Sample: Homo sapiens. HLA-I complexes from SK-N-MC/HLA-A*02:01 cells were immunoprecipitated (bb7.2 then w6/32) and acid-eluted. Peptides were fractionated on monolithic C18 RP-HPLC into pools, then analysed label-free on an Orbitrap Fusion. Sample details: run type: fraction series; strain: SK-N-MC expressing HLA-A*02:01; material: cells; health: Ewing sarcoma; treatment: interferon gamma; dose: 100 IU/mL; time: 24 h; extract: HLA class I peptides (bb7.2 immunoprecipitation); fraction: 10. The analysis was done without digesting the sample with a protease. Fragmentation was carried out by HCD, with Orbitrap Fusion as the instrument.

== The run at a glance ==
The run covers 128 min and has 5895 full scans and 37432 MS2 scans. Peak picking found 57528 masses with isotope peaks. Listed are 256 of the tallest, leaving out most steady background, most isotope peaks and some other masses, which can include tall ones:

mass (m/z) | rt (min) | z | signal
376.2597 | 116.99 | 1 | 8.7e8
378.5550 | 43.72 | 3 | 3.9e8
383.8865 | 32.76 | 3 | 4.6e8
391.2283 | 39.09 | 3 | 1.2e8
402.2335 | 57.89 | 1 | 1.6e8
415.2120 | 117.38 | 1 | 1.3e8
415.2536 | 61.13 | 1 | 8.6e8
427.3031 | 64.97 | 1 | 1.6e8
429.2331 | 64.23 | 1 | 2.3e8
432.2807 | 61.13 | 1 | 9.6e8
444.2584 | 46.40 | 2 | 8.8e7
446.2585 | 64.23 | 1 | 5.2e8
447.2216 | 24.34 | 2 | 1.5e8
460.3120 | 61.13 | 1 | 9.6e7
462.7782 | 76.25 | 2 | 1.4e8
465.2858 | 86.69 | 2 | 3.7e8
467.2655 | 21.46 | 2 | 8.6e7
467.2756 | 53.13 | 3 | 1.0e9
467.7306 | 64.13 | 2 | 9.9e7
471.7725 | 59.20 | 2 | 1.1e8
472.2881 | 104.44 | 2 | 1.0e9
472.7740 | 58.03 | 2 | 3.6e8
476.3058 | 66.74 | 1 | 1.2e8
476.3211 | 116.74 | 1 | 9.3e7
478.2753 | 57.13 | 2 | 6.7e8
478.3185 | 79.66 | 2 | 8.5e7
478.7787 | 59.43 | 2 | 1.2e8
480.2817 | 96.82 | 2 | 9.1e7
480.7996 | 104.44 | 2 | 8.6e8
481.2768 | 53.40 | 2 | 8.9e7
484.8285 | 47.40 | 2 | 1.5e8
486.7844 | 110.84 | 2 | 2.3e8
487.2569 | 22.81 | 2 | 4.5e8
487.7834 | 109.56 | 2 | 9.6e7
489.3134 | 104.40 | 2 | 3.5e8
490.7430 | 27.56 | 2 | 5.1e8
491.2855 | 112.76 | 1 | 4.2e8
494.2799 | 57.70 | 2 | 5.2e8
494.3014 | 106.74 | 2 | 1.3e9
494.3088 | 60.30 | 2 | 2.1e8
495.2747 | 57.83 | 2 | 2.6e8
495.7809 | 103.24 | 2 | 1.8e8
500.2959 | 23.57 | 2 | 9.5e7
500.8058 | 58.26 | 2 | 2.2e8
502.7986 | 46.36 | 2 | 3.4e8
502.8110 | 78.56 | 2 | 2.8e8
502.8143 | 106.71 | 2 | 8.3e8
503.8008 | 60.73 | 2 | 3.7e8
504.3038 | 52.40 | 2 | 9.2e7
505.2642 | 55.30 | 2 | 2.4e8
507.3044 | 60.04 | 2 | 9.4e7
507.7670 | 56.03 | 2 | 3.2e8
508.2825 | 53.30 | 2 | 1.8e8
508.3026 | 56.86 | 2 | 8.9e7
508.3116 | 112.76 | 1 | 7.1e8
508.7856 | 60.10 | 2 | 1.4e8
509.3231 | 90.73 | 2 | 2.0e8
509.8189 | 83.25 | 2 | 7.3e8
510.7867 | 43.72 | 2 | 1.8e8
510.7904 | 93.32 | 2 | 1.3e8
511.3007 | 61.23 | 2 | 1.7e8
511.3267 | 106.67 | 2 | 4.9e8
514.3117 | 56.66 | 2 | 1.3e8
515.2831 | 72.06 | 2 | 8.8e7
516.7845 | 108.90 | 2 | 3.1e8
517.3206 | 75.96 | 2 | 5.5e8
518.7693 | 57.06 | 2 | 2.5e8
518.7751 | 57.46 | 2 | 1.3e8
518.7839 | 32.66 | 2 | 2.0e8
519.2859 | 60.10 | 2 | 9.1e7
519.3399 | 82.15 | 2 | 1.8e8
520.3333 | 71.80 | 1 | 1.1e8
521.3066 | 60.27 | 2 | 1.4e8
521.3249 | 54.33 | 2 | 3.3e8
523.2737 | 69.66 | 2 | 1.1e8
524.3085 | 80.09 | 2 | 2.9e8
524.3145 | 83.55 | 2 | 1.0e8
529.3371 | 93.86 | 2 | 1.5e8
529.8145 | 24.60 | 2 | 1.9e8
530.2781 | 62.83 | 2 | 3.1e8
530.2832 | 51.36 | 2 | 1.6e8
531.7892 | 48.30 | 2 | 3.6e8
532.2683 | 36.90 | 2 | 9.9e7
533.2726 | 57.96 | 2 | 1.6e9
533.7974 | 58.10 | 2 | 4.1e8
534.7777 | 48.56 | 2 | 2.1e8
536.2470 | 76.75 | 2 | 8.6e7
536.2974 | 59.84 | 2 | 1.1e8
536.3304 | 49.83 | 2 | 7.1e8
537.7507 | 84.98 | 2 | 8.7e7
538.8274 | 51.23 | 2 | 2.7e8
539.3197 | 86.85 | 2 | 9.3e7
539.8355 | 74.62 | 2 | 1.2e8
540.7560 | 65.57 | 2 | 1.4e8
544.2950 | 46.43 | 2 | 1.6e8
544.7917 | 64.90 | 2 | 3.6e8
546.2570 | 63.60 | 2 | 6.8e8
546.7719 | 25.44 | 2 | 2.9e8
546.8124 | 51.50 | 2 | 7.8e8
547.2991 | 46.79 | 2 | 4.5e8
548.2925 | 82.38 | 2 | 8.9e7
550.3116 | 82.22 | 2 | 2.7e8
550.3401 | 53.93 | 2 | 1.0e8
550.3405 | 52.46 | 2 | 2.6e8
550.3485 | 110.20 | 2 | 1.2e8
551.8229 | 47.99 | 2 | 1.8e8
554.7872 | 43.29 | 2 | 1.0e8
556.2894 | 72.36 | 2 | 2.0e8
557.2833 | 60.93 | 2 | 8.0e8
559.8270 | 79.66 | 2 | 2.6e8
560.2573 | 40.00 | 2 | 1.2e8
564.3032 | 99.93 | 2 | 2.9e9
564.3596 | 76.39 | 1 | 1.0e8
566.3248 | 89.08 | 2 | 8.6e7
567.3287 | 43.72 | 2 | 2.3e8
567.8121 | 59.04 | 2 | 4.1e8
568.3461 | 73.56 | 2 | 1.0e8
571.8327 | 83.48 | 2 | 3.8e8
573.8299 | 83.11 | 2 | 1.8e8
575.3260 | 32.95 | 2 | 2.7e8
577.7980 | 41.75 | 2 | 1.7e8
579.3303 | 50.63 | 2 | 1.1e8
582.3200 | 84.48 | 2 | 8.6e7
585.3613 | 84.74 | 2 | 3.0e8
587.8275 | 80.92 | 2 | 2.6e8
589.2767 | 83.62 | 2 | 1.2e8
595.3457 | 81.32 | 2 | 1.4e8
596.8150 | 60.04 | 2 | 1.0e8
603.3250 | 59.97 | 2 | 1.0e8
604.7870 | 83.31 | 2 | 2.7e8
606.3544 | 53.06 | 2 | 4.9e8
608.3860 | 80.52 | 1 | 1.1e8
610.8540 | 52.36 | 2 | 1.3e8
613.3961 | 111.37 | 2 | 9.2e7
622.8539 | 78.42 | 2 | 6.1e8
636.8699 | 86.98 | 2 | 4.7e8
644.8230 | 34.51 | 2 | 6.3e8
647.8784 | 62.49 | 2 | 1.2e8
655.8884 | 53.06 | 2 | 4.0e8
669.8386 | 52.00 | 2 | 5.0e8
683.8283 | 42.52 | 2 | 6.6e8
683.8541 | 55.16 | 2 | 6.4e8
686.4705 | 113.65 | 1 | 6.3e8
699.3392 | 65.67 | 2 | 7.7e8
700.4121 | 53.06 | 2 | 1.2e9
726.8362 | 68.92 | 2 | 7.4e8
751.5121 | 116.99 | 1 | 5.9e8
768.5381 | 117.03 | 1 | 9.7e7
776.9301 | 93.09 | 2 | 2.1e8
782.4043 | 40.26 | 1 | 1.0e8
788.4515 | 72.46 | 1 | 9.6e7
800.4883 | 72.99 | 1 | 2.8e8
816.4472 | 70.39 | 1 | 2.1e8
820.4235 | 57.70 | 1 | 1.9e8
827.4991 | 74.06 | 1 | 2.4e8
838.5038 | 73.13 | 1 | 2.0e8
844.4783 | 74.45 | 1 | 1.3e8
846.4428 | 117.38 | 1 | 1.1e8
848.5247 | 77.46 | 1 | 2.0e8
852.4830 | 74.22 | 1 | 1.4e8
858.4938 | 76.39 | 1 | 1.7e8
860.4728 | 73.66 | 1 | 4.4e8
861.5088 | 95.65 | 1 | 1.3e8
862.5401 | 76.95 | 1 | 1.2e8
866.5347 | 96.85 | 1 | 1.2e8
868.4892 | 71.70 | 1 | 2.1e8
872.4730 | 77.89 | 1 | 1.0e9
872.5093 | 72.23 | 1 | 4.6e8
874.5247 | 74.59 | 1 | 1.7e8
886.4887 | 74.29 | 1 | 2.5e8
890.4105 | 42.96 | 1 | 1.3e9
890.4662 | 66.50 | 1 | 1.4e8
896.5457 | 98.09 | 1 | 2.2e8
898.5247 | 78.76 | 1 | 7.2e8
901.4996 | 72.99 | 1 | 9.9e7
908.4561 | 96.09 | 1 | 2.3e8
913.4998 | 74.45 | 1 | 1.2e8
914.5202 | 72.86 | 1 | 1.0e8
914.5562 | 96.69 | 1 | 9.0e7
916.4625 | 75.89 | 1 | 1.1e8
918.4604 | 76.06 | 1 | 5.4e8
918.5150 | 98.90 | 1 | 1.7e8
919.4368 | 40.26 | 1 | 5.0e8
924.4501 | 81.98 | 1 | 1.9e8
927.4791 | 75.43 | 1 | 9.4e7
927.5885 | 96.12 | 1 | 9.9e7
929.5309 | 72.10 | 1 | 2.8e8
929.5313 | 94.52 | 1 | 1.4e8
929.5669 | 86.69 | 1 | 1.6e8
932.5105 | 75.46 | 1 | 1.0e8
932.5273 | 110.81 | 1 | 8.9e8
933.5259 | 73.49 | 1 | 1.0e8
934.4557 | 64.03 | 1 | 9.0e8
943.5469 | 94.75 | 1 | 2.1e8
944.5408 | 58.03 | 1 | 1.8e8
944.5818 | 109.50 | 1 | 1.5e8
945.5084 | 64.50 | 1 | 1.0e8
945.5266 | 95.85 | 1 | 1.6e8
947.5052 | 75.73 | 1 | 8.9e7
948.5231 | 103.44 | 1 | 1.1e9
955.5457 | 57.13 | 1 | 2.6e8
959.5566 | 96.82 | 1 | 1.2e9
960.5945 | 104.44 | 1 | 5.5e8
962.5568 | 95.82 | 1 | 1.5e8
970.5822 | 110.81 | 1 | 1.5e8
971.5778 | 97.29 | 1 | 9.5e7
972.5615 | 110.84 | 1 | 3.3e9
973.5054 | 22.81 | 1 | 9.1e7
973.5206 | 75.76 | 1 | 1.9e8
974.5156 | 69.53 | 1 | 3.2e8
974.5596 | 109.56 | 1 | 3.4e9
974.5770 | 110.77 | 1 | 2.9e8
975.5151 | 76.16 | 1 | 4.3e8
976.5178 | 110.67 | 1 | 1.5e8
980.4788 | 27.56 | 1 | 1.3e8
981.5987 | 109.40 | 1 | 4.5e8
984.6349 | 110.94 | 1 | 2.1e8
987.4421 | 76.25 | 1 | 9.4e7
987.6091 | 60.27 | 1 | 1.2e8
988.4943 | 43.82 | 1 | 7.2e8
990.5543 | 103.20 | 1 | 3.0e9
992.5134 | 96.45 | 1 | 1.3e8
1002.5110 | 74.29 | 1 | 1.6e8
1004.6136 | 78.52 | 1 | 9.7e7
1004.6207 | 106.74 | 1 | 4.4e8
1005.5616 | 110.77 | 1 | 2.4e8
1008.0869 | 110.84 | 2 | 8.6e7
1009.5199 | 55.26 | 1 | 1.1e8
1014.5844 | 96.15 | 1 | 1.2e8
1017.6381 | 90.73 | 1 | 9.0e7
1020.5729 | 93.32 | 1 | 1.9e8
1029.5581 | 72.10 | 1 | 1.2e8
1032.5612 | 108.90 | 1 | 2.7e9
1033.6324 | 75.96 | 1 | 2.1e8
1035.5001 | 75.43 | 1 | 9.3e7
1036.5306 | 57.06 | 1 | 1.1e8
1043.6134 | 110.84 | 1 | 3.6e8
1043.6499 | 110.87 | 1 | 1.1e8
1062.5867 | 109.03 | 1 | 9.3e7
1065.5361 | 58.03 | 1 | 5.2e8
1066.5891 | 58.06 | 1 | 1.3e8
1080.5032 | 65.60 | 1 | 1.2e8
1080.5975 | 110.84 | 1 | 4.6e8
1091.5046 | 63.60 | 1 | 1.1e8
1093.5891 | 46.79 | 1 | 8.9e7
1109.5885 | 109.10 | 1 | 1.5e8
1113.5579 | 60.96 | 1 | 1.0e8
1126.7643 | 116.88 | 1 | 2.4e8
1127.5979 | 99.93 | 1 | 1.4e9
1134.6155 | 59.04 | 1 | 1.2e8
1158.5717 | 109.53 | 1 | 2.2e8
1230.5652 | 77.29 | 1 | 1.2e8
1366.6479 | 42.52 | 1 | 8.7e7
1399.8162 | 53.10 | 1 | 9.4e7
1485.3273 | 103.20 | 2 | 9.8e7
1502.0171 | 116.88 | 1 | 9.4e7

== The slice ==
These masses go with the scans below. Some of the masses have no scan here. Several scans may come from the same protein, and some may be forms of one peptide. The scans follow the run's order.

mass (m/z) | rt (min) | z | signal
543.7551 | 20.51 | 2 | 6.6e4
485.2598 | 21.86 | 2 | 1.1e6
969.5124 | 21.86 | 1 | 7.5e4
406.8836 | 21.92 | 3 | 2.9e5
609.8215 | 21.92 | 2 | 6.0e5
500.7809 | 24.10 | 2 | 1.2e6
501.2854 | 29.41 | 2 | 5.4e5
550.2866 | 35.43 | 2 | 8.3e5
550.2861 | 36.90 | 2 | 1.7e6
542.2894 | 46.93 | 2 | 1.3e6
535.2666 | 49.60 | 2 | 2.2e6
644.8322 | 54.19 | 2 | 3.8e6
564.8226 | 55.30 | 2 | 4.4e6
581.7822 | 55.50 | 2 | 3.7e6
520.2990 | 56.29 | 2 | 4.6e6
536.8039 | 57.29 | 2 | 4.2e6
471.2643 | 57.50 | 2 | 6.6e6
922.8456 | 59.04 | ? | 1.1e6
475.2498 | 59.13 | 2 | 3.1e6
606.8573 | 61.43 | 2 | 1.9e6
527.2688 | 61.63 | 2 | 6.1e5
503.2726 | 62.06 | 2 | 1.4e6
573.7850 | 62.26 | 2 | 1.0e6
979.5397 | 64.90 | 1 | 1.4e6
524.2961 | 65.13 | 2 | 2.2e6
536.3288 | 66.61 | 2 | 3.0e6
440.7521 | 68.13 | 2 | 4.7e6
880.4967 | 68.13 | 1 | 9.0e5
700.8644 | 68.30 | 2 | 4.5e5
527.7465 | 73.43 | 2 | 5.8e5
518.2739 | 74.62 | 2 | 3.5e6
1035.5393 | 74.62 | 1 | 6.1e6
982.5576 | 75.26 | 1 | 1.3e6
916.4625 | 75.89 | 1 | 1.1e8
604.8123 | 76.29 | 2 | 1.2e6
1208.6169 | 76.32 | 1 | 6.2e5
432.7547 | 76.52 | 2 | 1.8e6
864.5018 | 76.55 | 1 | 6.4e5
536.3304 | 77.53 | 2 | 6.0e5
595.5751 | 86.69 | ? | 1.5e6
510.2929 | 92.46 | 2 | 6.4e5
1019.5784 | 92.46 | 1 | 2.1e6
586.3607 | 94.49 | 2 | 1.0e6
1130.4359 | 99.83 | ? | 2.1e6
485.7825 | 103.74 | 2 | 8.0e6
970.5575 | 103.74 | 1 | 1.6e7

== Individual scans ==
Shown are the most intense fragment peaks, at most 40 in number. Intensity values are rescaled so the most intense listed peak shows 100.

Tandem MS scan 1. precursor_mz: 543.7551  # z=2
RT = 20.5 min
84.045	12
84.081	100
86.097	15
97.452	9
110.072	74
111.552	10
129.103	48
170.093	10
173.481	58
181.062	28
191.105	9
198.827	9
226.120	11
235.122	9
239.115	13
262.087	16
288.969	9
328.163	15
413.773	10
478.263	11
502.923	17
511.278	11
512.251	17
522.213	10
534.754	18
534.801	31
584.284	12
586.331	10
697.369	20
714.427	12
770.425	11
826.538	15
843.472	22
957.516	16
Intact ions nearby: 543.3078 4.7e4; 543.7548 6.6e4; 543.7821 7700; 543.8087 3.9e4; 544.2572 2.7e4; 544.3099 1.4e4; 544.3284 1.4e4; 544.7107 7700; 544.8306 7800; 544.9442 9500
Interpreted peaks:
mz,ion
84.05,imm. Q-NH3
86.10,imm. L/I
110.07,imm. H
191.11,y2
262.09,b2
328.16,y3
534.75,precursor-H2O 2+
584.28,y5
697.37,y6
Call: NM(ox)QLQQHTA
ID confidence: 0.99

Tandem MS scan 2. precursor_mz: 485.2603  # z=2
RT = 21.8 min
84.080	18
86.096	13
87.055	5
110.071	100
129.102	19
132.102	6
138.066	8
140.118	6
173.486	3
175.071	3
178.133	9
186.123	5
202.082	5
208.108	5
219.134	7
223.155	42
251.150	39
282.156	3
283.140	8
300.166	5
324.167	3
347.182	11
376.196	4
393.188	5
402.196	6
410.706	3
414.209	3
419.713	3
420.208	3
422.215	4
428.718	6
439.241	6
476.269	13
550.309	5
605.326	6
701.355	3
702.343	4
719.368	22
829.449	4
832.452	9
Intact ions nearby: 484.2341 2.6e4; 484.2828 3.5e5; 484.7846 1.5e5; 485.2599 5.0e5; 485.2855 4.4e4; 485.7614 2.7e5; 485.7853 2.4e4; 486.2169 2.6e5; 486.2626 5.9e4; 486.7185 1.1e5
Interpreted peaks:
mz,ion
84.08,imm. K-NH3
86.10,imm. L/I
87.06,imm. N
110.07,imm. H
132.10,y1
175.07,internal-SS
186.12,internal-GK
202.08,internal-NS
219.13,y2
223.16,a2
251.15,b2
300.17,internal-NGK
324.17,b6-NH3 2+
347.18,b3-H2O
376.20,b7 2+
402.20,y4-H2O
410.71,b8-H2O 2+
414.21,internal-NGKN
419.71,b8 2+
420.21,y4
422.22,b4
550.31,b5
605.33,y6
701.36,y7-H2O
702.34,y7-NH3
719.37,y7
832.45,y8
Call: HLNGKNSSL
ID confidence: 0.99

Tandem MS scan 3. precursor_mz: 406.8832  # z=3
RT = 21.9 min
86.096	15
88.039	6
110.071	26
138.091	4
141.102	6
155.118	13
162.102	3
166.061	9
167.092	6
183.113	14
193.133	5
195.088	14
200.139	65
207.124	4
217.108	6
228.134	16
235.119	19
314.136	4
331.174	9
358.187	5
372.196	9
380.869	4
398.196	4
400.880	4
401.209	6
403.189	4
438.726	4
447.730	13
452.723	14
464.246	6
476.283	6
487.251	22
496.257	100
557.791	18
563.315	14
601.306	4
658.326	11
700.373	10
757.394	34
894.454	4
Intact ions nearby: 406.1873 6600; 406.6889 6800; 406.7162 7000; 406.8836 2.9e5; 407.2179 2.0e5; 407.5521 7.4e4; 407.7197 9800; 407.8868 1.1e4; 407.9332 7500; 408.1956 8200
Interpreted peaks:
mz,ion
86.10,imm. L/I
110.07,imm. H
167.09,internal-HG-CO
195.09,internal-HG
200.14,a2
207.12,internal-PH-CO
228.13,b2
235.12,internal-PH
331.17,y9 3+
400.88,precursor-H2O 3+
401.21,precursor-NH3 3+
438.73,y8-H2O 2+
447.73,y8 2+
476.28,y4
487.25,y9-H2O 2+
496.26,y9 2+
563.32,y5
700.37,y6
757.39,y7
894.45,y8
Call: NLPHGHSTTRV
ID confidence: 0.99

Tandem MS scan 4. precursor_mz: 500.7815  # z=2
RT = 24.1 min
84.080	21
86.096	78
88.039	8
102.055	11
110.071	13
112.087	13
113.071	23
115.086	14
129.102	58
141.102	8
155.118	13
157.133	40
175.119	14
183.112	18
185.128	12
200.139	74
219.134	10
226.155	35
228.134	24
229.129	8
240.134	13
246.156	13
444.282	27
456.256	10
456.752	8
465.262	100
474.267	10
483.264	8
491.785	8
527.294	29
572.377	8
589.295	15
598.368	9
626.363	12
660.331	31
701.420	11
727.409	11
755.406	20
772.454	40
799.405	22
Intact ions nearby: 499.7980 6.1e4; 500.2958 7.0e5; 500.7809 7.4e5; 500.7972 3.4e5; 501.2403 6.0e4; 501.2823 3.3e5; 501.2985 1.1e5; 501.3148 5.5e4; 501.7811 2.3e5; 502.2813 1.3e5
Interpreted peaks:
mz,ion
86.10,imm. L/I
102.06,imm. E
112.09,imm. R-NH3
157.13,a2
185.13,b2
229.13,y2-NH3
246.16,y2
456.26,b8 2+
456.75,y8-NH3 2+
465.26,y8 2+
474.27,y4
527.29,b5
598.37,a6
626.36,b6
660.33,y6
727.41,a7
755.41,b7
799.41,y7-NH3
Call: ALRGEVERA
ID confidence: 0.99
Apparently also in the isolation window: NLAEKPKTV (2+, m/z 500.30): y2 219.13, b2 228.13, y4 444.28, y5 572.38, y6 701.42, y7 772.45

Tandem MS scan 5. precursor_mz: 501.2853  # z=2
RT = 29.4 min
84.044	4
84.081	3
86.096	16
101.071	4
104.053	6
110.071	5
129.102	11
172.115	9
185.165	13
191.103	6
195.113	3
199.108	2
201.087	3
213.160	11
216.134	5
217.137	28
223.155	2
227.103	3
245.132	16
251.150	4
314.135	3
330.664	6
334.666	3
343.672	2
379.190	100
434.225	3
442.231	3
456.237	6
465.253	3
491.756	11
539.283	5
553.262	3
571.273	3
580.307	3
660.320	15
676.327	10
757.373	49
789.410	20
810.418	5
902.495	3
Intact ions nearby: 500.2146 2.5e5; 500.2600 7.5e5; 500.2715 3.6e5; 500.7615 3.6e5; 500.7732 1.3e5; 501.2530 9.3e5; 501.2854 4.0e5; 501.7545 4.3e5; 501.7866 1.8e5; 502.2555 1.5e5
Interpreted peaks:
mz,ion
84.04,imm. E-H2O
84.08,imm. K-NH3
86.10,imm. L/I
101.07,imm. Q
185.17,a2
213.16,b2
571.27,y5-H2O
676.33,y6
789.41,y7
902.50,y8
Call: VLLSQEKNA
ID confidence: 0.55
Could also be: VLISNQEKA (0.25); another sequence or form (0.20)

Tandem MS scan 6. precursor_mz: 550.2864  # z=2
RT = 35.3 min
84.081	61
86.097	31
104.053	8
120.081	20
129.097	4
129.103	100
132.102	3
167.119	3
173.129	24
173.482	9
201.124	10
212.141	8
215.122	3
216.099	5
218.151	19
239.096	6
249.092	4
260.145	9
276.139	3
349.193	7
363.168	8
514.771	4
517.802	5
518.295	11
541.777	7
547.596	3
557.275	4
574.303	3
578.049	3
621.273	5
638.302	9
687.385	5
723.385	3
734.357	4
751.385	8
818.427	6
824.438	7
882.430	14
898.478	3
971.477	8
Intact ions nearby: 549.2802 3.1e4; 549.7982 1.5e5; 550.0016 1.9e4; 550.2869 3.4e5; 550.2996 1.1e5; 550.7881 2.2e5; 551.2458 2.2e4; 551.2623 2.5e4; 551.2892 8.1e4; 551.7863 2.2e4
Interpreted peaks:
mz,ion
84.08,imm. K-NH3
86.10,imm. L/I
104.05,imm. M
120.08,imm. F
201.12,y2-NH3
212.14,b2-CH4SO
218.15,y2
276.14,b2
349.19,y3
363.17,internal-TNF
541.78,precursor-NH3 2+
574.30,b5-CH4SO
621.27,b5-NH3
638.30,b5
687.39,b6-CH4SO
723.39,y6
734.36,b6-NH3
751.39,b6
818.43,b7-CH4SO
824.44,y7
882.43,b7
971.48,y8
Call: KM(ox)TNFIMKA
ID confidence: 0.99

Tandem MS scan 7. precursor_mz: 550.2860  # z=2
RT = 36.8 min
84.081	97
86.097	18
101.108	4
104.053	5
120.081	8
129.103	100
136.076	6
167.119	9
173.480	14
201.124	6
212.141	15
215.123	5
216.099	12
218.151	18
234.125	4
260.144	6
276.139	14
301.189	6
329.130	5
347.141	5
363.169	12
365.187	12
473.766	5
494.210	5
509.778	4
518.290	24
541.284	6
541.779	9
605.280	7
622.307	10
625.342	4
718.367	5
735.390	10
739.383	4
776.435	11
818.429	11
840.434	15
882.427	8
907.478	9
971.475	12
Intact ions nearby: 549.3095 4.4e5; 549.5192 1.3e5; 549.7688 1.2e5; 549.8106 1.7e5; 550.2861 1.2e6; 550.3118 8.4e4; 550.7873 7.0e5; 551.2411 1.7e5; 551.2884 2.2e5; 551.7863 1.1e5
The same precursor as scan 6, but 2 min later. A modification may sit on another residue here, which would move the fragments between the two sites. The peaks in common include scan 6's b7, y2 and y8.
Interpreted peaks:
mz,ion
84.08,imm. K-NH3
86.10,imm. L/I
101.11,a1
104.05,imm. M
120.08,imm. F
201.12,y2-NH3
218.15,y2
260.14,b2
301.19,y3-CH4SO
329.13,internal-MTN-H2O
347.14,internal-MTN
363.17,internal-TNF
365.19,y3
494.21,internal-MTNF
518.29,precursor-CH4SO 2+
541.28,precursor-H2O 2+
541.78,precursor-NH3 2+
605.28,b5-NH3
622.31,b5
625.34,y5
718.37,b6-NH3
735.39,b6
739.38,y6
776.44,y7-CH4SO
818.43,b7-CH4SO
840.43,y7
882.43,b7
907.48,y8-CH4SO
971.48,y8
Call: KMTNFIM(ox)KA
ID confidence: 0.99

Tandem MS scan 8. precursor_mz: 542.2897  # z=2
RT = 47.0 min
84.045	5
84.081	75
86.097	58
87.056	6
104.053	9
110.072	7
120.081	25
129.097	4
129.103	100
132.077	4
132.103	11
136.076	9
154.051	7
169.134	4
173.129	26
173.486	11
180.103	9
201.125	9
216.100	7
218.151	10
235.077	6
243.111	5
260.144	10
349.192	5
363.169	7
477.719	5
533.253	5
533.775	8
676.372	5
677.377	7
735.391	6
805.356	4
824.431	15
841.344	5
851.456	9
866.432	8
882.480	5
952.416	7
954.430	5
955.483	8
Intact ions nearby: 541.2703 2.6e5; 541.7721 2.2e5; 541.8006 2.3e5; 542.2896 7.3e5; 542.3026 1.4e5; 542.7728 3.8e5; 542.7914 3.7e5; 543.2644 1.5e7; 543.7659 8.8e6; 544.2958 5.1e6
Relative to scan 7, the neutral mass is about 15.99 Da lighter. Recurring here: that scan's b2, b6 and y2. Shifted by that mass: that scan's b7 to 866.43, y3 to 349.19, y8 to 955.48.
Interpreted peaks:
mz,ion
84.08,imm. K-NH3
86.10,imm. L/I
87.06,imm. N
104.05,imm. M
120.08,imm. F
201.13,y2-NH3
218.15,y2
260.14,b2
349.19,y3
363.17,internal-TNF
533.78,precursor-NH3 2+
735.39,b6
866.43,b7
955.48,y8
Call: KMTNFIMKA
ID confidence: 0.99

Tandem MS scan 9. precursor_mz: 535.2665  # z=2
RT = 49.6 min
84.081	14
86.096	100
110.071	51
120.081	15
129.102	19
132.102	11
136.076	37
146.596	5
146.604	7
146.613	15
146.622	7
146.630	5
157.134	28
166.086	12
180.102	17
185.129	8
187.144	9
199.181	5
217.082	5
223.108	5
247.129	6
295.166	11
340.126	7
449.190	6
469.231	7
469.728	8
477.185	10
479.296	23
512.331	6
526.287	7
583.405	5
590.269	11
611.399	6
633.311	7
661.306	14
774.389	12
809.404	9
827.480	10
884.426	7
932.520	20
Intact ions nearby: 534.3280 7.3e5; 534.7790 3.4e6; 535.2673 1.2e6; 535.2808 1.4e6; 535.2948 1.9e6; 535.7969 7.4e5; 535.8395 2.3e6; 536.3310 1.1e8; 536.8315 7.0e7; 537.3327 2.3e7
Interpreted peaks:
mz,ion
84.08,imm. K-NH3
86.10,imm. L/I
132.10,y1
136.08,imm. Y
247.13,y2
809.40,y7
Call: LM(ox)DGKVYDI
ID confidence: 0.90

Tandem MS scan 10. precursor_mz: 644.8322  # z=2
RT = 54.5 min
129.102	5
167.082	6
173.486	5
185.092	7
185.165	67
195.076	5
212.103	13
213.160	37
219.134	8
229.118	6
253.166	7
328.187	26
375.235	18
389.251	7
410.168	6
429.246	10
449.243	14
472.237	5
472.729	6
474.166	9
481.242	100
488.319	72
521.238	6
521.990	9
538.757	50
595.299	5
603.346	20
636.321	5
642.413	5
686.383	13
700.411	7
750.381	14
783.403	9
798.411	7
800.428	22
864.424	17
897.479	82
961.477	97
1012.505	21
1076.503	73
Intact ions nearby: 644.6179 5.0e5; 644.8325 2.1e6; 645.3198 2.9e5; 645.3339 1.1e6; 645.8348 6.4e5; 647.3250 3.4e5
Interpreted peaks:
mz,ion
185.17,a2
212.10,internal-PN
213.16,b2
219.13,y2
229.12,internal-LD
328.19,b3
375.24,y3
449.24,y8-CH4SO 2+
472.24,y8-H2O 2+
472.73,y8-NH3 2+
474.17,internal-DPNM(ox)
481.24,y8 2+
488.32,y4
538.76,y9 2+
595.30,y10 2+
603.35,y5
636.32,precursor-NH3 2+
686.38,y6-CH4SO
750.38,y6
800.43,y7-CH4SO
864.42,y7
897.48,y8-CH4SO
961.48,y8
1012.51,y9-CH4SO
1076.50,y9
Call: VLDPNM(ox)DLRTV
ID confidence: 0.99

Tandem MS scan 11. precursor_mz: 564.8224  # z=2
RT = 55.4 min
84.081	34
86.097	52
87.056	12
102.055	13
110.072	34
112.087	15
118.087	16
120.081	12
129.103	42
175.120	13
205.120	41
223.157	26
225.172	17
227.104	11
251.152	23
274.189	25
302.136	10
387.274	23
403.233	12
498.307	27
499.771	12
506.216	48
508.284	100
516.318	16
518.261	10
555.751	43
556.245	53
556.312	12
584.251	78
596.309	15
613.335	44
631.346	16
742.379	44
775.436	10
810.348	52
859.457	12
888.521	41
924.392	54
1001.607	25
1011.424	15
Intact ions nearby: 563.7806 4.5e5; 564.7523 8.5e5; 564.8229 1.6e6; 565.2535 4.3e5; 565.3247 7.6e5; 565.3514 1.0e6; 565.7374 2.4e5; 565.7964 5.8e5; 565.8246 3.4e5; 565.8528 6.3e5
Interpreted peaks:
mz,ion
86.10,imm. L/I
102.06,imm. E
112.09,imm. R-NH3
387.27,y3
498.31,b4
516.32,y4
556.31,precursor-NH3 2+
596.31,b5-NH3
613.34,b5
631.35,y5
742.38,b6
859.46,y7
Call: RLIDDEVRI
ID confidence: 0.99

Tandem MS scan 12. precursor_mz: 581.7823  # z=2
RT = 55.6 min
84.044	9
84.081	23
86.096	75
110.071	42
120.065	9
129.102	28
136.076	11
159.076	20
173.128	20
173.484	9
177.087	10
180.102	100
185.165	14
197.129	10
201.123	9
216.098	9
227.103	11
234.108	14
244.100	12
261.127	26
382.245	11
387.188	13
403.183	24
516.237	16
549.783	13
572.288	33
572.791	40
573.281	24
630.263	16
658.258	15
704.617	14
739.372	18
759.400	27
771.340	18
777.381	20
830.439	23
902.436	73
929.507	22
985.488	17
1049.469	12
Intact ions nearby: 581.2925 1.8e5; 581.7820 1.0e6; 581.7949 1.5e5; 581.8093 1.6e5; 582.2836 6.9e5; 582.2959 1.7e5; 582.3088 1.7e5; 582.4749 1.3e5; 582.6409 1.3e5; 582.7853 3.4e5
Interpreted peaks:
mz,ion
84.04,imm. Q-NH3
86.10,imm. L/I
110.07,imm. H
136.08,imm. Y
197.13,b2-CH4SO
261.13,b2
382.25,y3
516.24,b8 2+
549.78,precursor-CH4SO 2+
739.37,y6
902.44,y7
1049.47,y8
Call: IM(ox)YDQNHLL
ID confidence: 0.99

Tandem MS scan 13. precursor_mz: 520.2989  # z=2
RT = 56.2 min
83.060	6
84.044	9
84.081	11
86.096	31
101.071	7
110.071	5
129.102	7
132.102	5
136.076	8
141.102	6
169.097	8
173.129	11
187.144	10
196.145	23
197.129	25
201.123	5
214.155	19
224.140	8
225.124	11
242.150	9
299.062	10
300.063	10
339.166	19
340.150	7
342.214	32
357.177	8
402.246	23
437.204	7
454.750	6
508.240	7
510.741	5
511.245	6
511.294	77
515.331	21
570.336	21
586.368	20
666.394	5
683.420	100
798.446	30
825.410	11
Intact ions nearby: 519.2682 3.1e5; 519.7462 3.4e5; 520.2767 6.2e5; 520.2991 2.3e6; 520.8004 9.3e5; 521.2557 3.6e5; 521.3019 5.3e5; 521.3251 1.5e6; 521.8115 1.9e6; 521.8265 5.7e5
Interpreted peaks:
mz,ion
84.04,imm. Q-NH3
86.10,imm. L/I
101.07,a1
132.10,y1
141.10,internal-PA-CO
169.10,internal-PA
214.16,a2
224.14,b2-H2O
225.12,b2-NH3
242.15,b2
339.17,b3-H2O
340.15,b3-NH3
342.21,y6 2+
357.18,b3
402.25,y3
437.20,b4-NH3
454.75,b8 2+
508.24,b5-NH3
511.29,precursor-H2O 2+
515.33,y4
586.37,y5
666.39,y6-NH3
683.42,y6
798.45,y7
Call: QLDPALNRL
ID confidence: 0.98

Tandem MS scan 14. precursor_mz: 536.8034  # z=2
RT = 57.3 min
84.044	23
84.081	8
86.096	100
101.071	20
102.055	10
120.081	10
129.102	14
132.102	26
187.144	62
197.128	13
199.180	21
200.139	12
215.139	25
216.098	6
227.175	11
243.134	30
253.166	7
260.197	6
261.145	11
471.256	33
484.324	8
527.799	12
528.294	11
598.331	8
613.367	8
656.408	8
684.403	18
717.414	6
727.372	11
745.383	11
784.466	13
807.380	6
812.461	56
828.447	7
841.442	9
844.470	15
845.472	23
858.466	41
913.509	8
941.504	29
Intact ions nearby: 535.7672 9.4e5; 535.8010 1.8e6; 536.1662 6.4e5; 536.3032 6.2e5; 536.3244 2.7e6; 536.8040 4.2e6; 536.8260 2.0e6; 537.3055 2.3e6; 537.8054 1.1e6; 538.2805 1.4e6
Interpreted peaks:
mz,ion
84.04,imm. E-H2O
86.10,imm. L/I
101.07,imm. Q
102.06,imm. E
132.10,y1
187.14,a2
197.13,b2-H2O
199.18,internal-LL-CO
215.14,b2
227.18,internal-LL
243.13,y2-H2O
261.15,y2
471.26,b8 2+
484.32,b4
527.80,precursor-H2O 2+
528.29,precursor-NH3 2+
613.37,b5
656.41,a6
684.40,b6
727.37,y6-H2O
745.38,y6
784.47,a7
812.46,b7
841.44,y7-NH3
858.47,y7
913.51,a8
941.50,b8
Call: TLLREAQEL
ID confidence: 0.99

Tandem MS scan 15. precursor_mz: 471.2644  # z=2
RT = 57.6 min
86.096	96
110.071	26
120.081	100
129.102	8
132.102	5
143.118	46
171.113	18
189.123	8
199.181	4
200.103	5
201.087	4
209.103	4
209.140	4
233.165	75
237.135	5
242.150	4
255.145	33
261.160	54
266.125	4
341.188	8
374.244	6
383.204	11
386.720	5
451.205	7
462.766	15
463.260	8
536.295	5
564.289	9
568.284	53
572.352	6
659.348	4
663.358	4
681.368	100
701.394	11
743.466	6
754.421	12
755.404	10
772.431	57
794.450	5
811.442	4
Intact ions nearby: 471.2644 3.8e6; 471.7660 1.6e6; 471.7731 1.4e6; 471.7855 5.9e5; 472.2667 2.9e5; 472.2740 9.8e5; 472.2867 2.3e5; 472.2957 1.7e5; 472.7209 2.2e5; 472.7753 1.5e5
Interpreted peaks:
mz,ion
86.10,imm. L/I
110.07,imm. H
120.08,imm. F
209.10,internal-AH
233.17,a2
237.14,y2-H2O
255.15,y2
261.16,b2
266.13,internal-GAH
341.19,y7 2+
374.24,b3
383.20,y4
568.28,y6
681.37,y7
794.45,y8
Call: FLIGQGAHV
ID confidence: 0.99
Apparently also in the isolation window: GLAERLNGL (2+, m/z 471.77): y1 132.10, b2 171.11, y2 189.12, b3 242.15, y5 572.35, y6 701.39, b7 754.42, y7 772.43, b8 811.44

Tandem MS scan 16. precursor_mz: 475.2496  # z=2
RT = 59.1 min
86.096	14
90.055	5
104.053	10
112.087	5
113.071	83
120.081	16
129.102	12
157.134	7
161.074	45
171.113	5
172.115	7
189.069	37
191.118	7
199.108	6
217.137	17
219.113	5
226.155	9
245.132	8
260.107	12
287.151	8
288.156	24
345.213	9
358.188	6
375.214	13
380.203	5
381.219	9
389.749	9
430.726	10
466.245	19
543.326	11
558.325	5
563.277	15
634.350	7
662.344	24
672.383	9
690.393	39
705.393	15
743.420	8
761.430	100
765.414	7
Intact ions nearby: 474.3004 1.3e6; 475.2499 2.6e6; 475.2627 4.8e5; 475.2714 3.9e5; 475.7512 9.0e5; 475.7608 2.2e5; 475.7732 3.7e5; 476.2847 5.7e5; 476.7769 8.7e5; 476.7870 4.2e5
Interpreted peaks:
mz,ion
90.06,y1
104.05,imm. M
112.09,imm. R-NH3
120.08,imm. F
161.07,a2
171.11,internal-PT-CO
189.07,b2
191.12,internal-AF-CO
199.11,internal-PT
219.11,internal-AF
260.11,b3
288.16,y3
375.21,internal-AFR
380.20,b7 2+
381.22,y7 2+
430.73,b8 2+
466.25,precursor-H2O 2+
543.33,y5
563.28,b5
634.35,a6
662.34,b6
672.38,y6-H2O
690.39,y6
743.42,y7-H2O
761.43,y7
Call: GMAFRVPTA
ID confidence: 0.99

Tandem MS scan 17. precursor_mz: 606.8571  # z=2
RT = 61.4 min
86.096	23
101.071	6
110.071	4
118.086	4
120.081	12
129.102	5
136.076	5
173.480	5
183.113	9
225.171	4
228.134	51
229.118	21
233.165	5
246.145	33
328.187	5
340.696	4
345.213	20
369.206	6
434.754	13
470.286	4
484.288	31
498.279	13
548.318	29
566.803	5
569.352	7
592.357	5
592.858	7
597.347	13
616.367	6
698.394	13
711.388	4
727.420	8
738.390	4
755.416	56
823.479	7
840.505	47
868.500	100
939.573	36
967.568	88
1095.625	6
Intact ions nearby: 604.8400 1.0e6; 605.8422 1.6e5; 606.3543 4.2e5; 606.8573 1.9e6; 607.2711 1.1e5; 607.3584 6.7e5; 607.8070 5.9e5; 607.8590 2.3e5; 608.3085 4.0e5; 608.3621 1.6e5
Interpreted peaks:
mz,ion
86.10,imm. L/I
101.07,imm. Q
118.09,y1
228.13,y2-H2O
229.12,y2-NH3
246.15,y2
328.19,y3-NH3
340.70,b6-H2O 2+
345.21,y3
369.21,b7-H2O 2+
434.75,b8 2+
470.29,a4
484.29,b9 2+
498.28,b4
548.32,b10 2+
569.35,a5
597.35,b5
616.37,y6
698.39,b6
727.42,a7
738.39,b7-NH3
755.42,b7
840.51,a8
868.50,b8
939.57,a9
967.57,b9
1095.63,b10
Call: RLNNVTGIVQV
ID confidence: 0.99

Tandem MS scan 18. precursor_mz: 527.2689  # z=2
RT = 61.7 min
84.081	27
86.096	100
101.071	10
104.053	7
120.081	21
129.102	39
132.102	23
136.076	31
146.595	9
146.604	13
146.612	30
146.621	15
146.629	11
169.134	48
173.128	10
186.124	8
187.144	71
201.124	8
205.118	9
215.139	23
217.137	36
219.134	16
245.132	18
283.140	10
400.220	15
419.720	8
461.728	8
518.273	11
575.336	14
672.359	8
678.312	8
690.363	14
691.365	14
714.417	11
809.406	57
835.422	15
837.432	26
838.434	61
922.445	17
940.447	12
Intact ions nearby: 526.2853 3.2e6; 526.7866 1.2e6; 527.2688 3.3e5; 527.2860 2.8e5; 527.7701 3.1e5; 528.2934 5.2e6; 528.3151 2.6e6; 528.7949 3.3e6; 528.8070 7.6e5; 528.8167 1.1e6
Interpreted peaks:
mz,ion
84.08,imm. K-NH3
86.10,imm. L/I
104.05,imm. M
132.10,y1
136.08,imm. Y
217.14,a2
245.13,b2
400.22,internal-DGKV
461.73,b8 2+
809.41,y7
922.45,b8
940.45,y8
Call: LMDGKVYDI
ID confidence: 0.90

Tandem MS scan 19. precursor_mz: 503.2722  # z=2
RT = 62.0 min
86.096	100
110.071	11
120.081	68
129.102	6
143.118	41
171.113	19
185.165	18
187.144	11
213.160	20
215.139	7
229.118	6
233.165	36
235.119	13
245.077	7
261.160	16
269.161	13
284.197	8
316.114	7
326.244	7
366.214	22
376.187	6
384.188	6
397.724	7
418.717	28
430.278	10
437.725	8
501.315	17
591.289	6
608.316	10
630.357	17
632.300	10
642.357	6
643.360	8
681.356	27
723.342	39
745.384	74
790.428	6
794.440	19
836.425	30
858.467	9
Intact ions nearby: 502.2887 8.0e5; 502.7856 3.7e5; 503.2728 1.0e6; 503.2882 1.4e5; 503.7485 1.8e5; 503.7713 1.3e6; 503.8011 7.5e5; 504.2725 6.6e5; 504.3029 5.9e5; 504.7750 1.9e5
Interpreted peaks:
mz,ion
86.10,imm. L/I
120.08,imm. F
229.12,internal-LD
233.17,a2
245.08,internal-DE
261.16,b2
316.11,internal-DEA
376.19,b3
430.28,y4
437.73,b8 2+
501.32,y5
630.36,y6
745.38,y7
858.47,y8
Call: FLDEAAARL
ID confidence: 0.99
Apparently also in the isolation window: GLLDQNPHL (2+, m/z 503.77): b2 171.11, y2 269.16, b3 284.20, y3 366.21, y5 608.32, y6 723.34, y7 836.43

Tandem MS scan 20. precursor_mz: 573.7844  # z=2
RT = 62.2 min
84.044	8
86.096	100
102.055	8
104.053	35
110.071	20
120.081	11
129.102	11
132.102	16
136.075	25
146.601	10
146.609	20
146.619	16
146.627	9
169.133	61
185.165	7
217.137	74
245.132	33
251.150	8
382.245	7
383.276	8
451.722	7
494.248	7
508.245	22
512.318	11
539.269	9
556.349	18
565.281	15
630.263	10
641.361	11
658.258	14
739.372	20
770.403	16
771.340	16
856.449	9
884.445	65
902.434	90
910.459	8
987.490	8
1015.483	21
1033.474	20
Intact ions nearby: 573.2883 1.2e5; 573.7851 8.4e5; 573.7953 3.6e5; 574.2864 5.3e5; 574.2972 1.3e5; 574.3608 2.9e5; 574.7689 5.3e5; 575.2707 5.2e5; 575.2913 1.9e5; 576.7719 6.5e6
Against scan 12, this peptide measures about 16.00 Da lighter. Shared peaks include that scan's y3, y6 and y7. Shifted by that mass: scan 12's b2 to 245.13, y8 to 1033.47.
Interpreted peaks:
mz,ion
84.04,imm. Q-NH3
86.10,imm. L/I
104.05,imm. M
110.07,imm. H
132.10,y1
136.08,imm. Y
217.14,a2
245.13,b2
251.15,internal-HL
382.25,y3
451.72,y7 2+
739.37,y6
902.43,y7
1033.47,y8
Call: IMYDQNHLL
ID confidence: 0.85
Could also be: MLYQNDLHL (0.15)
Apparently also in the isolation window: RLIEEENML (2+, m/z 573.80): b3 383.28, b4 512.32, b5 641.36, b6 770.40, b7 884.45, b8 1015.48

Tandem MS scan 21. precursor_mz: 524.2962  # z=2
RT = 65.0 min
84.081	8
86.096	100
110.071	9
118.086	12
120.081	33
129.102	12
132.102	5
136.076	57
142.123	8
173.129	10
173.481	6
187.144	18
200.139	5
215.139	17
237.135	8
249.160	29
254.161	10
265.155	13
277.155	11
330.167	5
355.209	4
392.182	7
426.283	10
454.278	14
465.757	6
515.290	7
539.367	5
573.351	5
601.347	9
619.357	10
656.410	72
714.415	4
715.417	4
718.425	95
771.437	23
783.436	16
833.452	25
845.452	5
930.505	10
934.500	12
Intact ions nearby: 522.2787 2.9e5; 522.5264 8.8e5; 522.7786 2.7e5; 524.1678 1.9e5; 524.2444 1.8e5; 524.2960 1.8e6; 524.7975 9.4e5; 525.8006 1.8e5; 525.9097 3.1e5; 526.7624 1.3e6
Interpreted peaks:
mz,ion
86.10,imm. L/I
118.09,y1
120.08,imm. F
187.14,a2
215.14,b2
254.16,internal-PR
265.16,y2
330.17,b3
355.21,internal-PRT
454.28,internal-PRTV
465.76,b8 2+
515.29,precursor-H2O 2+
601.35,internal-PRTVF
718.43,y6
783.44,b7
833.45,y7
930.51,b8
934.50,y8
Call: ITDPRTVFV
ID confidence: 0.99

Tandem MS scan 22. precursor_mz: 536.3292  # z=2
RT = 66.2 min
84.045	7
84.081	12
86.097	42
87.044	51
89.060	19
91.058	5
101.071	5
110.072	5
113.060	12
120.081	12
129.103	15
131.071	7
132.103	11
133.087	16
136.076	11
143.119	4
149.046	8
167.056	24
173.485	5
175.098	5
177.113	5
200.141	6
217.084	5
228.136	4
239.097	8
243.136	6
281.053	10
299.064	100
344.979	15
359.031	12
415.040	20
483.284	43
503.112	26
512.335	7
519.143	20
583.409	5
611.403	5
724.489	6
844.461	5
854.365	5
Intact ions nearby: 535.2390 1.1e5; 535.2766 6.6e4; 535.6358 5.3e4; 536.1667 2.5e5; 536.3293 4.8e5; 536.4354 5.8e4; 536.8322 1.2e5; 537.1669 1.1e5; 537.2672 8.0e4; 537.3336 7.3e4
Interpreted peaks: none made
Call: not identified

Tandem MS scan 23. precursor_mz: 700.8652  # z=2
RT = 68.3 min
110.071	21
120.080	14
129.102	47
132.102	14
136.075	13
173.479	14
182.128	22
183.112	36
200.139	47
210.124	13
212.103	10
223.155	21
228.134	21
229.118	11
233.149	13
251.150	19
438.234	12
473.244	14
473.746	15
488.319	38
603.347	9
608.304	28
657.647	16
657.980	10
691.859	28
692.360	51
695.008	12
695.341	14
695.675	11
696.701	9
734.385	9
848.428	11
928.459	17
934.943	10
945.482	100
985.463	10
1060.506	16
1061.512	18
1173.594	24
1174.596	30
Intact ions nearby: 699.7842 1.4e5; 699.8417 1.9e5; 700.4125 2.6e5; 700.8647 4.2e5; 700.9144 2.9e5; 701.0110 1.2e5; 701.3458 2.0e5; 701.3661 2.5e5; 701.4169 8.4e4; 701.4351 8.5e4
Interpreted peaks:
mz,ion
200.14,a2
210.12,b2-H2O
212.10,internal-PN
228.13,b2
229.12,internal-LD
438.23,b4-H2O
473.24,y8 2+
473.75,y8 2+ isotope
488.32,y4
603.35,y5
691.86,precursor-H2O 2+
734.39,y6
848.43,y7
928.46,y8-NH3
945.48,y8
1060.51,y9
1061.51,y9 isotope
1173.59,y10
1174.60,y10 isotope
Call: QVLDPNMDLRTV
ID confidence: 0.99

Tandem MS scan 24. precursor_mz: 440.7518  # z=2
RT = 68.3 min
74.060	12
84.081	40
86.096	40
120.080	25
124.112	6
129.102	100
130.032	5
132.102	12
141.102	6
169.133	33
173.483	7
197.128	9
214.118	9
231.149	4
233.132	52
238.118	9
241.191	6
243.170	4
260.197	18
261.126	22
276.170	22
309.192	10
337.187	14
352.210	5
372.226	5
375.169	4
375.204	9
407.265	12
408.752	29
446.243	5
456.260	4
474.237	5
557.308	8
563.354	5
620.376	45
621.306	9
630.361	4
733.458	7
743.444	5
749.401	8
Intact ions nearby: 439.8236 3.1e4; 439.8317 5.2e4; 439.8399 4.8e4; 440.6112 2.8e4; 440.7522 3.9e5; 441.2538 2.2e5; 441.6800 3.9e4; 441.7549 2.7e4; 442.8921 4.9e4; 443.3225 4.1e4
Interpreted peaks:
mz,ion
84.08,imm. K-NH3
86.10,imm. L/I
120.08,imm. F
132.10,y1
197.13,b2-CH4SO
214.12,internal-GGV
233.13,a2
243.17,y2-NH3
260.20,y2
261.13,b2
276.17,internal-FK
375.17,b4
375.20,b7 2+
407.27,y3
408.75,precursor-CH4SO 2+
446.24,a5
474.24,b5
557.31,b6-CH4SO
563.35,y5
620.38,y6
621.31,b6
733.46,y7
749.40,b7
Call: M(ox)LGGVFKI
ID confidence: 0.99

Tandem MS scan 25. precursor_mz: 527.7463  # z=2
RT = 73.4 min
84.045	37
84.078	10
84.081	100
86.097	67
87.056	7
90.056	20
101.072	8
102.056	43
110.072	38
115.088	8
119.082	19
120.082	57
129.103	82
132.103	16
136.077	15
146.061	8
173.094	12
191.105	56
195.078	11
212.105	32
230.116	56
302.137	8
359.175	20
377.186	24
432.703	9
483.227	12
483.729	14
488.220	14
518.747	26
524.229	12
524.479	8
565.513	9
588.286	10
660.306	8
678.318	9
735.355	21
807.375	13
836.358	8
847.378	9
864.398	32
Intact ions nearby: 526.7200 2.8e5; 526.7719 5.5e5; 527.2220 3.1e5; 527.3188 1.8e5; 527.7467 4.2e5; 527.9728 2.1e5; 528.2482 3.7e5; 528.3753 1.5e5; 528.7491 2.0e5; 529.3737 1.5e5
Interpreted peaks:
mz,ion
84.05,imm. E-H2O
87.06,imm. N
90.06,y1
101.07,imm. Q
102.06,imm. E
120.08,imm. F
173.09,y2-H2O
191.11,y2
212.11,b2-H2O
230.12,b2
302.14,y3-H2O
359.18,b3-H2O
377.19,b3
488.22,internal-PNFE
518.75,precursor-H2O 2+
588.29,b5
660.31,y6-H2O
678.32,y6
735.36,b6
807.38,y7-H2O
847.38,b7-NH3
864.40,b7
Call: TQFPNFETA
ID confidence: 0.99

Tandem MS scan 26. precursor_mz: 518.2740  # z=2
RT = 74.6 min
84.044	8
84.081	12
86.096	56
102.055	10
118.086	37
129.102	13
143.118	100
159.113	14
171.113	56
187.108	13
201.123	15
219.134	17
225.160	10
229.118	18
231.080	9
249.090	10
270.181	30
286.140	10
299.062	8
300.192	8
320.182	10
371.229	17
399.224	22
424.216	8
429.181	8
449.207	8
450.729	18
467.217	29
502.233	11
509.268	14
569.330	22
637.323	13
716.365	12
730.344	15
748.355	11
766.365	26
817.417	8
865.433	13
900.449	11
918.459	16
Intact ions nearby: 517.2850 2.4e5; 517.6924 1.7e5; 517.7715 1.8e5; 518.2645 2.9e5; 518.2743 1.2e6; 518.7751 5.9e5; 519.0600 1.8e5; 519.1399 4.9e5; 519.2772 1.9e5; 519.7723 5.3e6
Interpreted peaks:
mz,ion
84.04,imm. E-H2O
86.10,imm. L/I
102.06,imm. E
118.09,y1
143.12,a2
171.11,b2
201.12,y2-H2O
219.13,y2
229.12,internal-VE
231.08,internal-M(ox)T-H2O
249.09,internal-M(ox)T
270.18,b3
286.14,internal-VEG
320.18,y3
371.23,a4
399.22,b4
449.21,y4-H2O
467.22,y4
509.27,precursor-H2O 2+
569.33,b6
637.32,y6
716.37,b7
748.36,y7-H2O
766.37,y7
817.42,b8
865.43,y8
900.45,b9-H2O
918.46,b9
Call: GIVEGLM(ox)TTV
ID confidence: 0.99

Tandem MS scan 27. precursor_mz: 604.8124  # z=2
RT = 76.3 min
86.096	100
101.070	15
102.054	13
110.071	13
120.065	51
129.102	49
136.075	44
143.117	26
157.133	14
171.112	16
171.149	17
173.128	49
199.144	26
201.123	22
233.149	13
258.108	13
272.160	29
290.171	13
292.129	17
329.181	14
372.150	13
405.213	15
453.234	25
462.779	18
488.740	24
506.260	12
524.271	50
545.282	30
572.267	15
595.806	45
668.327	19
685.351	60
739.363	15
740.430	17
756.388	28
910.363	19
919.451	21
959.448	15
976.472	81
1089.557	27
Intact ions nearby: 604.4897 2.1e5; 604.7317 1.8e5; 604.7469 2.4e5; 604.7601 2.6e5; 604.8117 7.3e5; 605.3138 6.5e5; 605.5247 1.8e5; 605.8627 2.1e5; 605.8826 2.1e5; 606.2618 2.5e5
Interpreted peaks:
mz,ion
86.10,imm. L/I
101.07,imm. Q
102.05,y1-H2O
120.07,y1
136.08,imm. Y
143.12,internal-GL-CO
171.11,internal-GL
173.13,a2
201.12,b2
233.15,y2
258.11,internal-QE
272.16,y3-H2O
290.17,y3
292.13,internal-AYG
329.18,b3
372.15,internal-QEN
405.21,internal-IAYG
453.23,y4
506.26,y5-H2O
524.27,y5
572.27,b5
595.81,precursor-H2O 2+
668.33,b6-NH3
685.35,b6
739.36,b7-NH3
756.39,b7
919.45,b8
959.45,b9-NH3
976.47,b9
1089.56,b10
Call: SLQENIAYGLT
ID confidence: 0.99

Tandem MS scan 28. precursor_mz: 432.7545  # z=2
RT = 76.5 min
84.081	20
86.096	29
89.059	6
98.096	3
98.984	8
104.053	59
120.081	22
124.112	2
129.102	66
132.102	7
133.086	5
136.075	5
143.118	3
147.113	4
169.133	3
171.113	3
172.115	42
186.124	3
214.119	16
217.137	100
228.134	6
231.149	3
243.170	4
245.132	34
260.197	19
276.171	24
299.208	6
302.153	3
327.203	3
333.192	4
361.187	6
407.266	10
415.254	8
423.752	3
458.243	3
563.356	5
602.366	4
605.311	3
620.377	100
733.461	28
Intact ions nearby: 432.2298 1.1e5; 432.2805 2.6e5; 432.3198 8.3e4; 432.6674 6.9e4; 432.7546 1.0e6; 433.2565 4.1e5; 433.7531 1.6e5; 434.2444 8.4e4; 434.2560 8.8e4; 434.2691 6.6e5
Compared with scan 24, this peptide measures about 15.99 Da lighter. The peaks in common include scan 24's y1, y2, y3, y5, y6 and y7. Moved by the same mass: scan 24's b2 to 245.13, b5 to 458.24, b6 to 605.31.
Interpreted peaks:
mz,ion
84.08,imm. K-NH3
86.10,imm. L/I
104.05,imm. M
120.08,imm. F
132.10,y1
143.12,internal-LG-CO
171.11,internal-LG
214.12,internal-GGV
217.14,a2
228.13,internal-LGG
243.17,y2-NH3
245.13,b2
260.20,y2
276.17,internal-FK
302.15,b3
327.20,internal-LGGV
361.19,internal-GGVF
407.27,y3
423.75,precursor-H2O 2+
458.24,b5
563.36,y5
605.31,b6
620.38,y6
733.46,y7
Call: MLGGVFKI
ID confidence: 0.99

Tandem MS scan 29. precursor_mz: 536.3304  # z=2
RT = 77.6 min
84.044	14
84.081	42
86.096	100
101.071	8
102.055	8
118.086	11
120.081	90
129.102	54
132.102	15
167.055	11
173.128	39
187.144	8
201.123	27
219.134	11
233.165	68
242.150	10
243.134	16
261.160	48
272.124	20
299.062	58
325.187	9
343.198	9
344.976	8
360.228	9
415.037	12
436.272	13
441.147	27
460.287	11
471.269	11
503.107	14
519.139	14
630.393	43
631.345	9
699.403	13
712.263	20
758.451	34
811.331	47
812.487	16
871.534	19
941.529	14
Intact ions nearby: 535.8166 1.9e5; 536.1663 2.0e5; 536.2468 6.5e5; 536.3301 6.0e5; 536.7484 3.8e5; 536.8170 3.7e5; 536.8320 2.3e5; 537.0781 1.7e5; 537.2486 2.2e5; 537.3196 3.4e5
Interpreted peaks:
mz,ion
84.04,imm. Q-NH3
86.10,imm. L/I
101.07,imm. Q
173.13,a2
201.12,b2
242.15,internal-GLA
343.20,internal-GLAT
436.27,y8 2+
460.29,y4
630.39,y6
758.45,y7
871.53,y8
Call: SLLQGLATLR
ID confidence: 0.50
Could also be: LSLQLQKKN (0.40); another sequence or form (0.10)

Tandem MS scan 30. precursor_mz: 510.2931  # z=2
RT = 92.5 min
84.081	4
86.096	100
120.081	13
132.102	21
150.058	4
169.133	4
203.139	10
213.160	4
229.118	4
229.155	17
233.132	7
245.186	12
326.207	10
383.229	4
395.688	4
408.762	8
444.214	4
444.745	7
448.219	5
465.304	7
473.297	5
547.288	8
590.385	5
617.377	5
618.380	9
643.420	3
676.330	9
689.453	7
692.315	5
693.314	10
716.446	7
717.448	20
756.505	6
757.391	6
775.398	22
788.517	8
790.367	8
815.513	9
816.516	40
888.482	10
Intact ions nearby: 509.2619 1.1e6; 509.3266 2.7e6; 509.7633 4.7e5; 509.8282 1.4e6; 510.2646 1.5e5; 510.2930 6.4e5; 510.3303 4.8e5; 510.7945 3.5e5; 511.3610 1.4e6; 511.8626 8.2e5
Interpreted peaks:
mz,ion
86.10,imm. L/I
120.08,imm. F
132.10,y1
213.16,internal-VL
229.12,internal-VE
245.19,y2
448.22,b4
473.30,y4
547.29,b5
676.33,b6
757.39,b7-H2O
775.40,b7
888.48,b8
Call: FTQAVEVLL
ID confidence: 0.98

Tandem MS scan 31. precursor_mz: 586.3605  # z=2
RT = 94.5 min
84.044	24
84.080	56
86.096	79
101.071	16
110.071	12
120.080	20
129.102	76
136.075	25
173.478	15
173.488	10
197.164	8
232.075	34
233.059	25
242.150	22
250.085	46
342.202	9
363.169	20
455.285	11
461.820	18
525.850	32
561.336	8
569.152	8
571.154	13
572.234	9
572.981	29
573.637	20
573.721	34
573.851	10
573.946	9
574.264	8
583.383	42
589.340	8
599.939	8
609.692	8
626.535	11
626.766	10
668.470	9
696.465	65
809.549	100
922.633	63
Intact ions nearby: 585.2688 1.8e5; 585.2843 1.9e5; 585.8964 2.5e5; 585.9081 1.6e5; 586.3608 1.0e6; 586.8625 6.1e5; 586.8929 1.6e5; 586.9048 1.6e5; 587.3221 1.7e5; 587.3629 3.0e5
Interpreted peaks:
mz,ion
84.04,imm. E-H2O
84.08,imm. K-NH3
86.10,imm. L/I
101.07,imm. Q
232.08,y2-H2O
233.06,y2-NH3
242.15,internal-LQ
250.09,y2
342.20,internal-LEV
363.17,y3
455.29,internal-LLEV
461.82,b8 2+
525.85,b9 2+
583.38,b5
589.34,y5
668.47,a6
696.47,b6
809.55,b7
922.63,b8
Call: KLLEVIILQC
ID confidence: 0.99

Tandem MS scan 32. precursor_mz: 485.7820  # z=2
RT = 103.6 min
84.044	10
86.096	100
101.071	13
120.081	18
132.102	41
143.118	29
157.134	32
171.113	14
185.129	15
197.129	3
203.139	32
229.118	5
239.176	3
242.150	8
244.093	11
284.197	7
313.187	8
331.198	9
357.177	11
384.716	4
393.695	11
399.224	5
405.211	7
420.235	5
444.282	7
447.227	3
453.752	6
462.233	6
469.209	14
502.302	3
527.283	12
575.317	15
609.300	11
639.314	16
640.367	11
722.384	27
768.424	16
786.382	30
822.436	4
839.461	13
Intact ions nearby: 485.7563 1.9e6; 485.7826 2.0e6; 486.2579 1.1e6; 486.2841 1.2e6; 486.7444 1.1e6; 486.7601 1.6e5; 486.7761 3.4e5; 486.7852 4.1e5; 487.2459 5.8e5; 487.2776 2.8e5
Interpreted peaks:
mz,ion
84.04,imm. Q-NH3
86.10,imm. L/I
101.07,imm. Q
132.10,y1
143.12,a2
171.11,b2
185.13,y2-H2O
203.14,y2
229.12,internal-LD
242.15,internal-QI
244.09,internal-DQ
284.20,b3
313.19,y3-H2O
331.20,y3
357.18,internal-LDQ
399.22,b4
444.28,y4
527.28,b5
640.37,b6
768.42,b7
822.44,b8-NH3
839.46,b8
Call: GLLDQIQAL
ID confidence: 0.99

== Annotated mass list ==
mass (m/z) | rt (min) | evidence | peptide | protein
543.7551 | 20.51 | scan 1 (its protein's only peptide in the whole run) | NM(ox)QLQQHTA | MBNL1 (rests on one peptide)
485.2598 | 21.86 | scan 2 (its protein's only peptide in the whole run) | HLNGKNSSL | IFT43 (rests on one peptide)
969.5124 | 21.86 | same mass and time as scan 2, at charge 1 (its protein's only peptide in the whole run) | HLNGKNSSL | IFT43 (rests on one peptide)
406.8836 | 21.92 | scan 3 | NLPHGHSTTRV | NLGN4X (or a close relative)
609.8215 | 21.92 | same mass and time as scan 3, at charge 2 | NLPHGHSTTRV | NLGN4X (or a close relative)
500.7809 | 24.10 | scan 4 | ALRGEVERA | SPTBN2
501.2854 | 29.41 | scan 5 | VLLSQEKNA (uncertain) | -
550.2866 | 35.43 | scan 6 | KM(ox)TNFIMKA | TUT4 (or a close relative)
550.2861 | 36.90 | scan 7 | KMTNFIM(ox)KA | TUT4 (or a close relative)
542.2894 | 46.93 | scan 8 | KMTNFIMKA | TUT4 (or a close relative)
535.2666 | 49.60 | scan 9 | LM(ox)DGKVYDI | DNAJC14
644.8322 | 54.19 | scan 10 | VLDPNM(ox)DLRTV | WDR48
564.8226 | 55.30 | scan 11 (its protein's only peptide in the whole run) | RLIDDEVRI | AFG3L2 (rests on one peptide)
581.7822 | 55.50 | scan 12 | IM(ox)YDQNHLL | CTR9
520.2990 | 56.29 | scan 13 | QLDPALNRL | WDR48
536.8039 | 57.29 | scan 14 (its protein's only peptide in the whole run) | TLLREAQEL | TRABD (rests on one peptide)
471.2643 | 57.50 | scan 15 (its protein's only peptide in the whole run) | FLIGQGAHV | PPP1R12A (rests on one peptide)
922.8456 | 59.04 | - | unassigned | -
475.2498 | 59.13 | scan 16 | GMAFRVPTA | GAPDH
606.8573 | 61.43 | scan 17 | RLNNVTGIVQV | KLHL26
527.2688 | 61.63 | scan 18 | LMDGKVYDI | DNAJC14
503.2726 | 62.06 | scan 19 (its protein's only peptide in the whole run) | FLDEAAARL | PGLS (rests on one peptide)
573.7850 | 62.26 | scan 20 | IMYDQNHLL | CTR9
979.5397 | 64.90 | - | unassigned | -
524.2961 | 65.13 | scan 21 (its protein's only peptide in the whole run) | ITDPRTVFV | SFXN2 (rests on one peptide)
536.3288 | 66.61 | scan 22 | unassigned | -
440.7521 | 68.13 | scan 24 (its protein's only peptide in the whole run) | M(ox)LGGVFKI | YTHDC1 (rests on one peptide)
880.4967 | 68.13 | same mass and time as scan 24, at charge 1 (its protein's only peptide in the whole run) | M(ox)LGGVFKI | YTHDC1 (rests on one peptide)
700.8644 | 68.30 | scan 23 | QVLDPNMDLRTV | WDR48
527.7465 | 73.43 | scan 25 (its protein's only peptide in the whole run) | TQFPNFETA | PHF2 (rests on one peptide)
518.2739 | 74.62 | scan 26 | GIVEGLM(ox)TTV | GAPDH (or a close relative)
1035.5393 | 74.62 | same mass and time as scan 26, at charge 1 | GIVEGLM(ox)TTV | GAPDH (or a close relative)
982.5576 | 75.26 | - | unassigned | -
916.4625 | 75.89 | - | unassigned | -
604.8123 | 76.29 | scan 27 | SLQENIAYGLT | TAP1
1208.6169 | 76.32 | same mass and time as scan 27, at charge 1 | SLQENIAYGLT | TAP1
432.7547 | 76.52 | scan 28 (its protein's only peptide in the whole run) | MLGGVFKI | YTHDC1 (rests on one peptide)
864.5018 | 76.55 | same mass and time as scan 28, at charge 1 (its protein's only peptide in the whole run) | MLGGVFKI | YTHDC1 (rests on one peptide)
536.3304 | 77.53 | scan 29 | SLLQGLATLR (only a guess) | KLHL26, if the peptide is right
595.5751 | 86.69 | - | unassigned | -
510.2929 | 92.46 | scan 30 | FTQAVEVLL | TAP1
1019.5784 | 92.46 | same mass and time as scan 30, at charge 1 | FTQAVEVLL | TAP1
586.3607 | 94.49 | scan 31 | KLLEVIILQC | IPO7 (or a close relative)
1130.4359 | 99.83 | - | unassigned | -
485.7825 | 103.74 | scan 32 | GLLDQIQAL | NLGN4X (or a close relative)
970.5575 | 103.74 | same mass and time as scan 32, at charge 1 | GLLDQIQAL | NLGN4X (or a close relative)

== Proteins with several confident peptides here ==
- Scans 3 and 32: 2 peptides of Neuroligin-4, X-linked (NLGN4X, Q8N0W4). These scans cover residues 223-231 and 806-816 of its 816 residues. Each could also come from a close relative.
- Scans 10, 13 and 23: 3 peptides of WD repeat-containing protein 48 (WDR48, Q8TAF3). These scans cover residues 37-45 and 646-657 of its 677 residues.
- Scans 16 and 26: 2 peptides of Glyceraldehyde-3-phosphate dehydrogenase (GAPDH, P04406). These scans cover residues 169-178 and 230-238 of its 335 residues. 1 of the peptides could also come from a close relative.
- Scans 27 and 30: 2 peptides of Antigen peptide transporter 1 (TAP1, Q03518). These scans cover residues 454-462 and 594-604 of its 748 residues.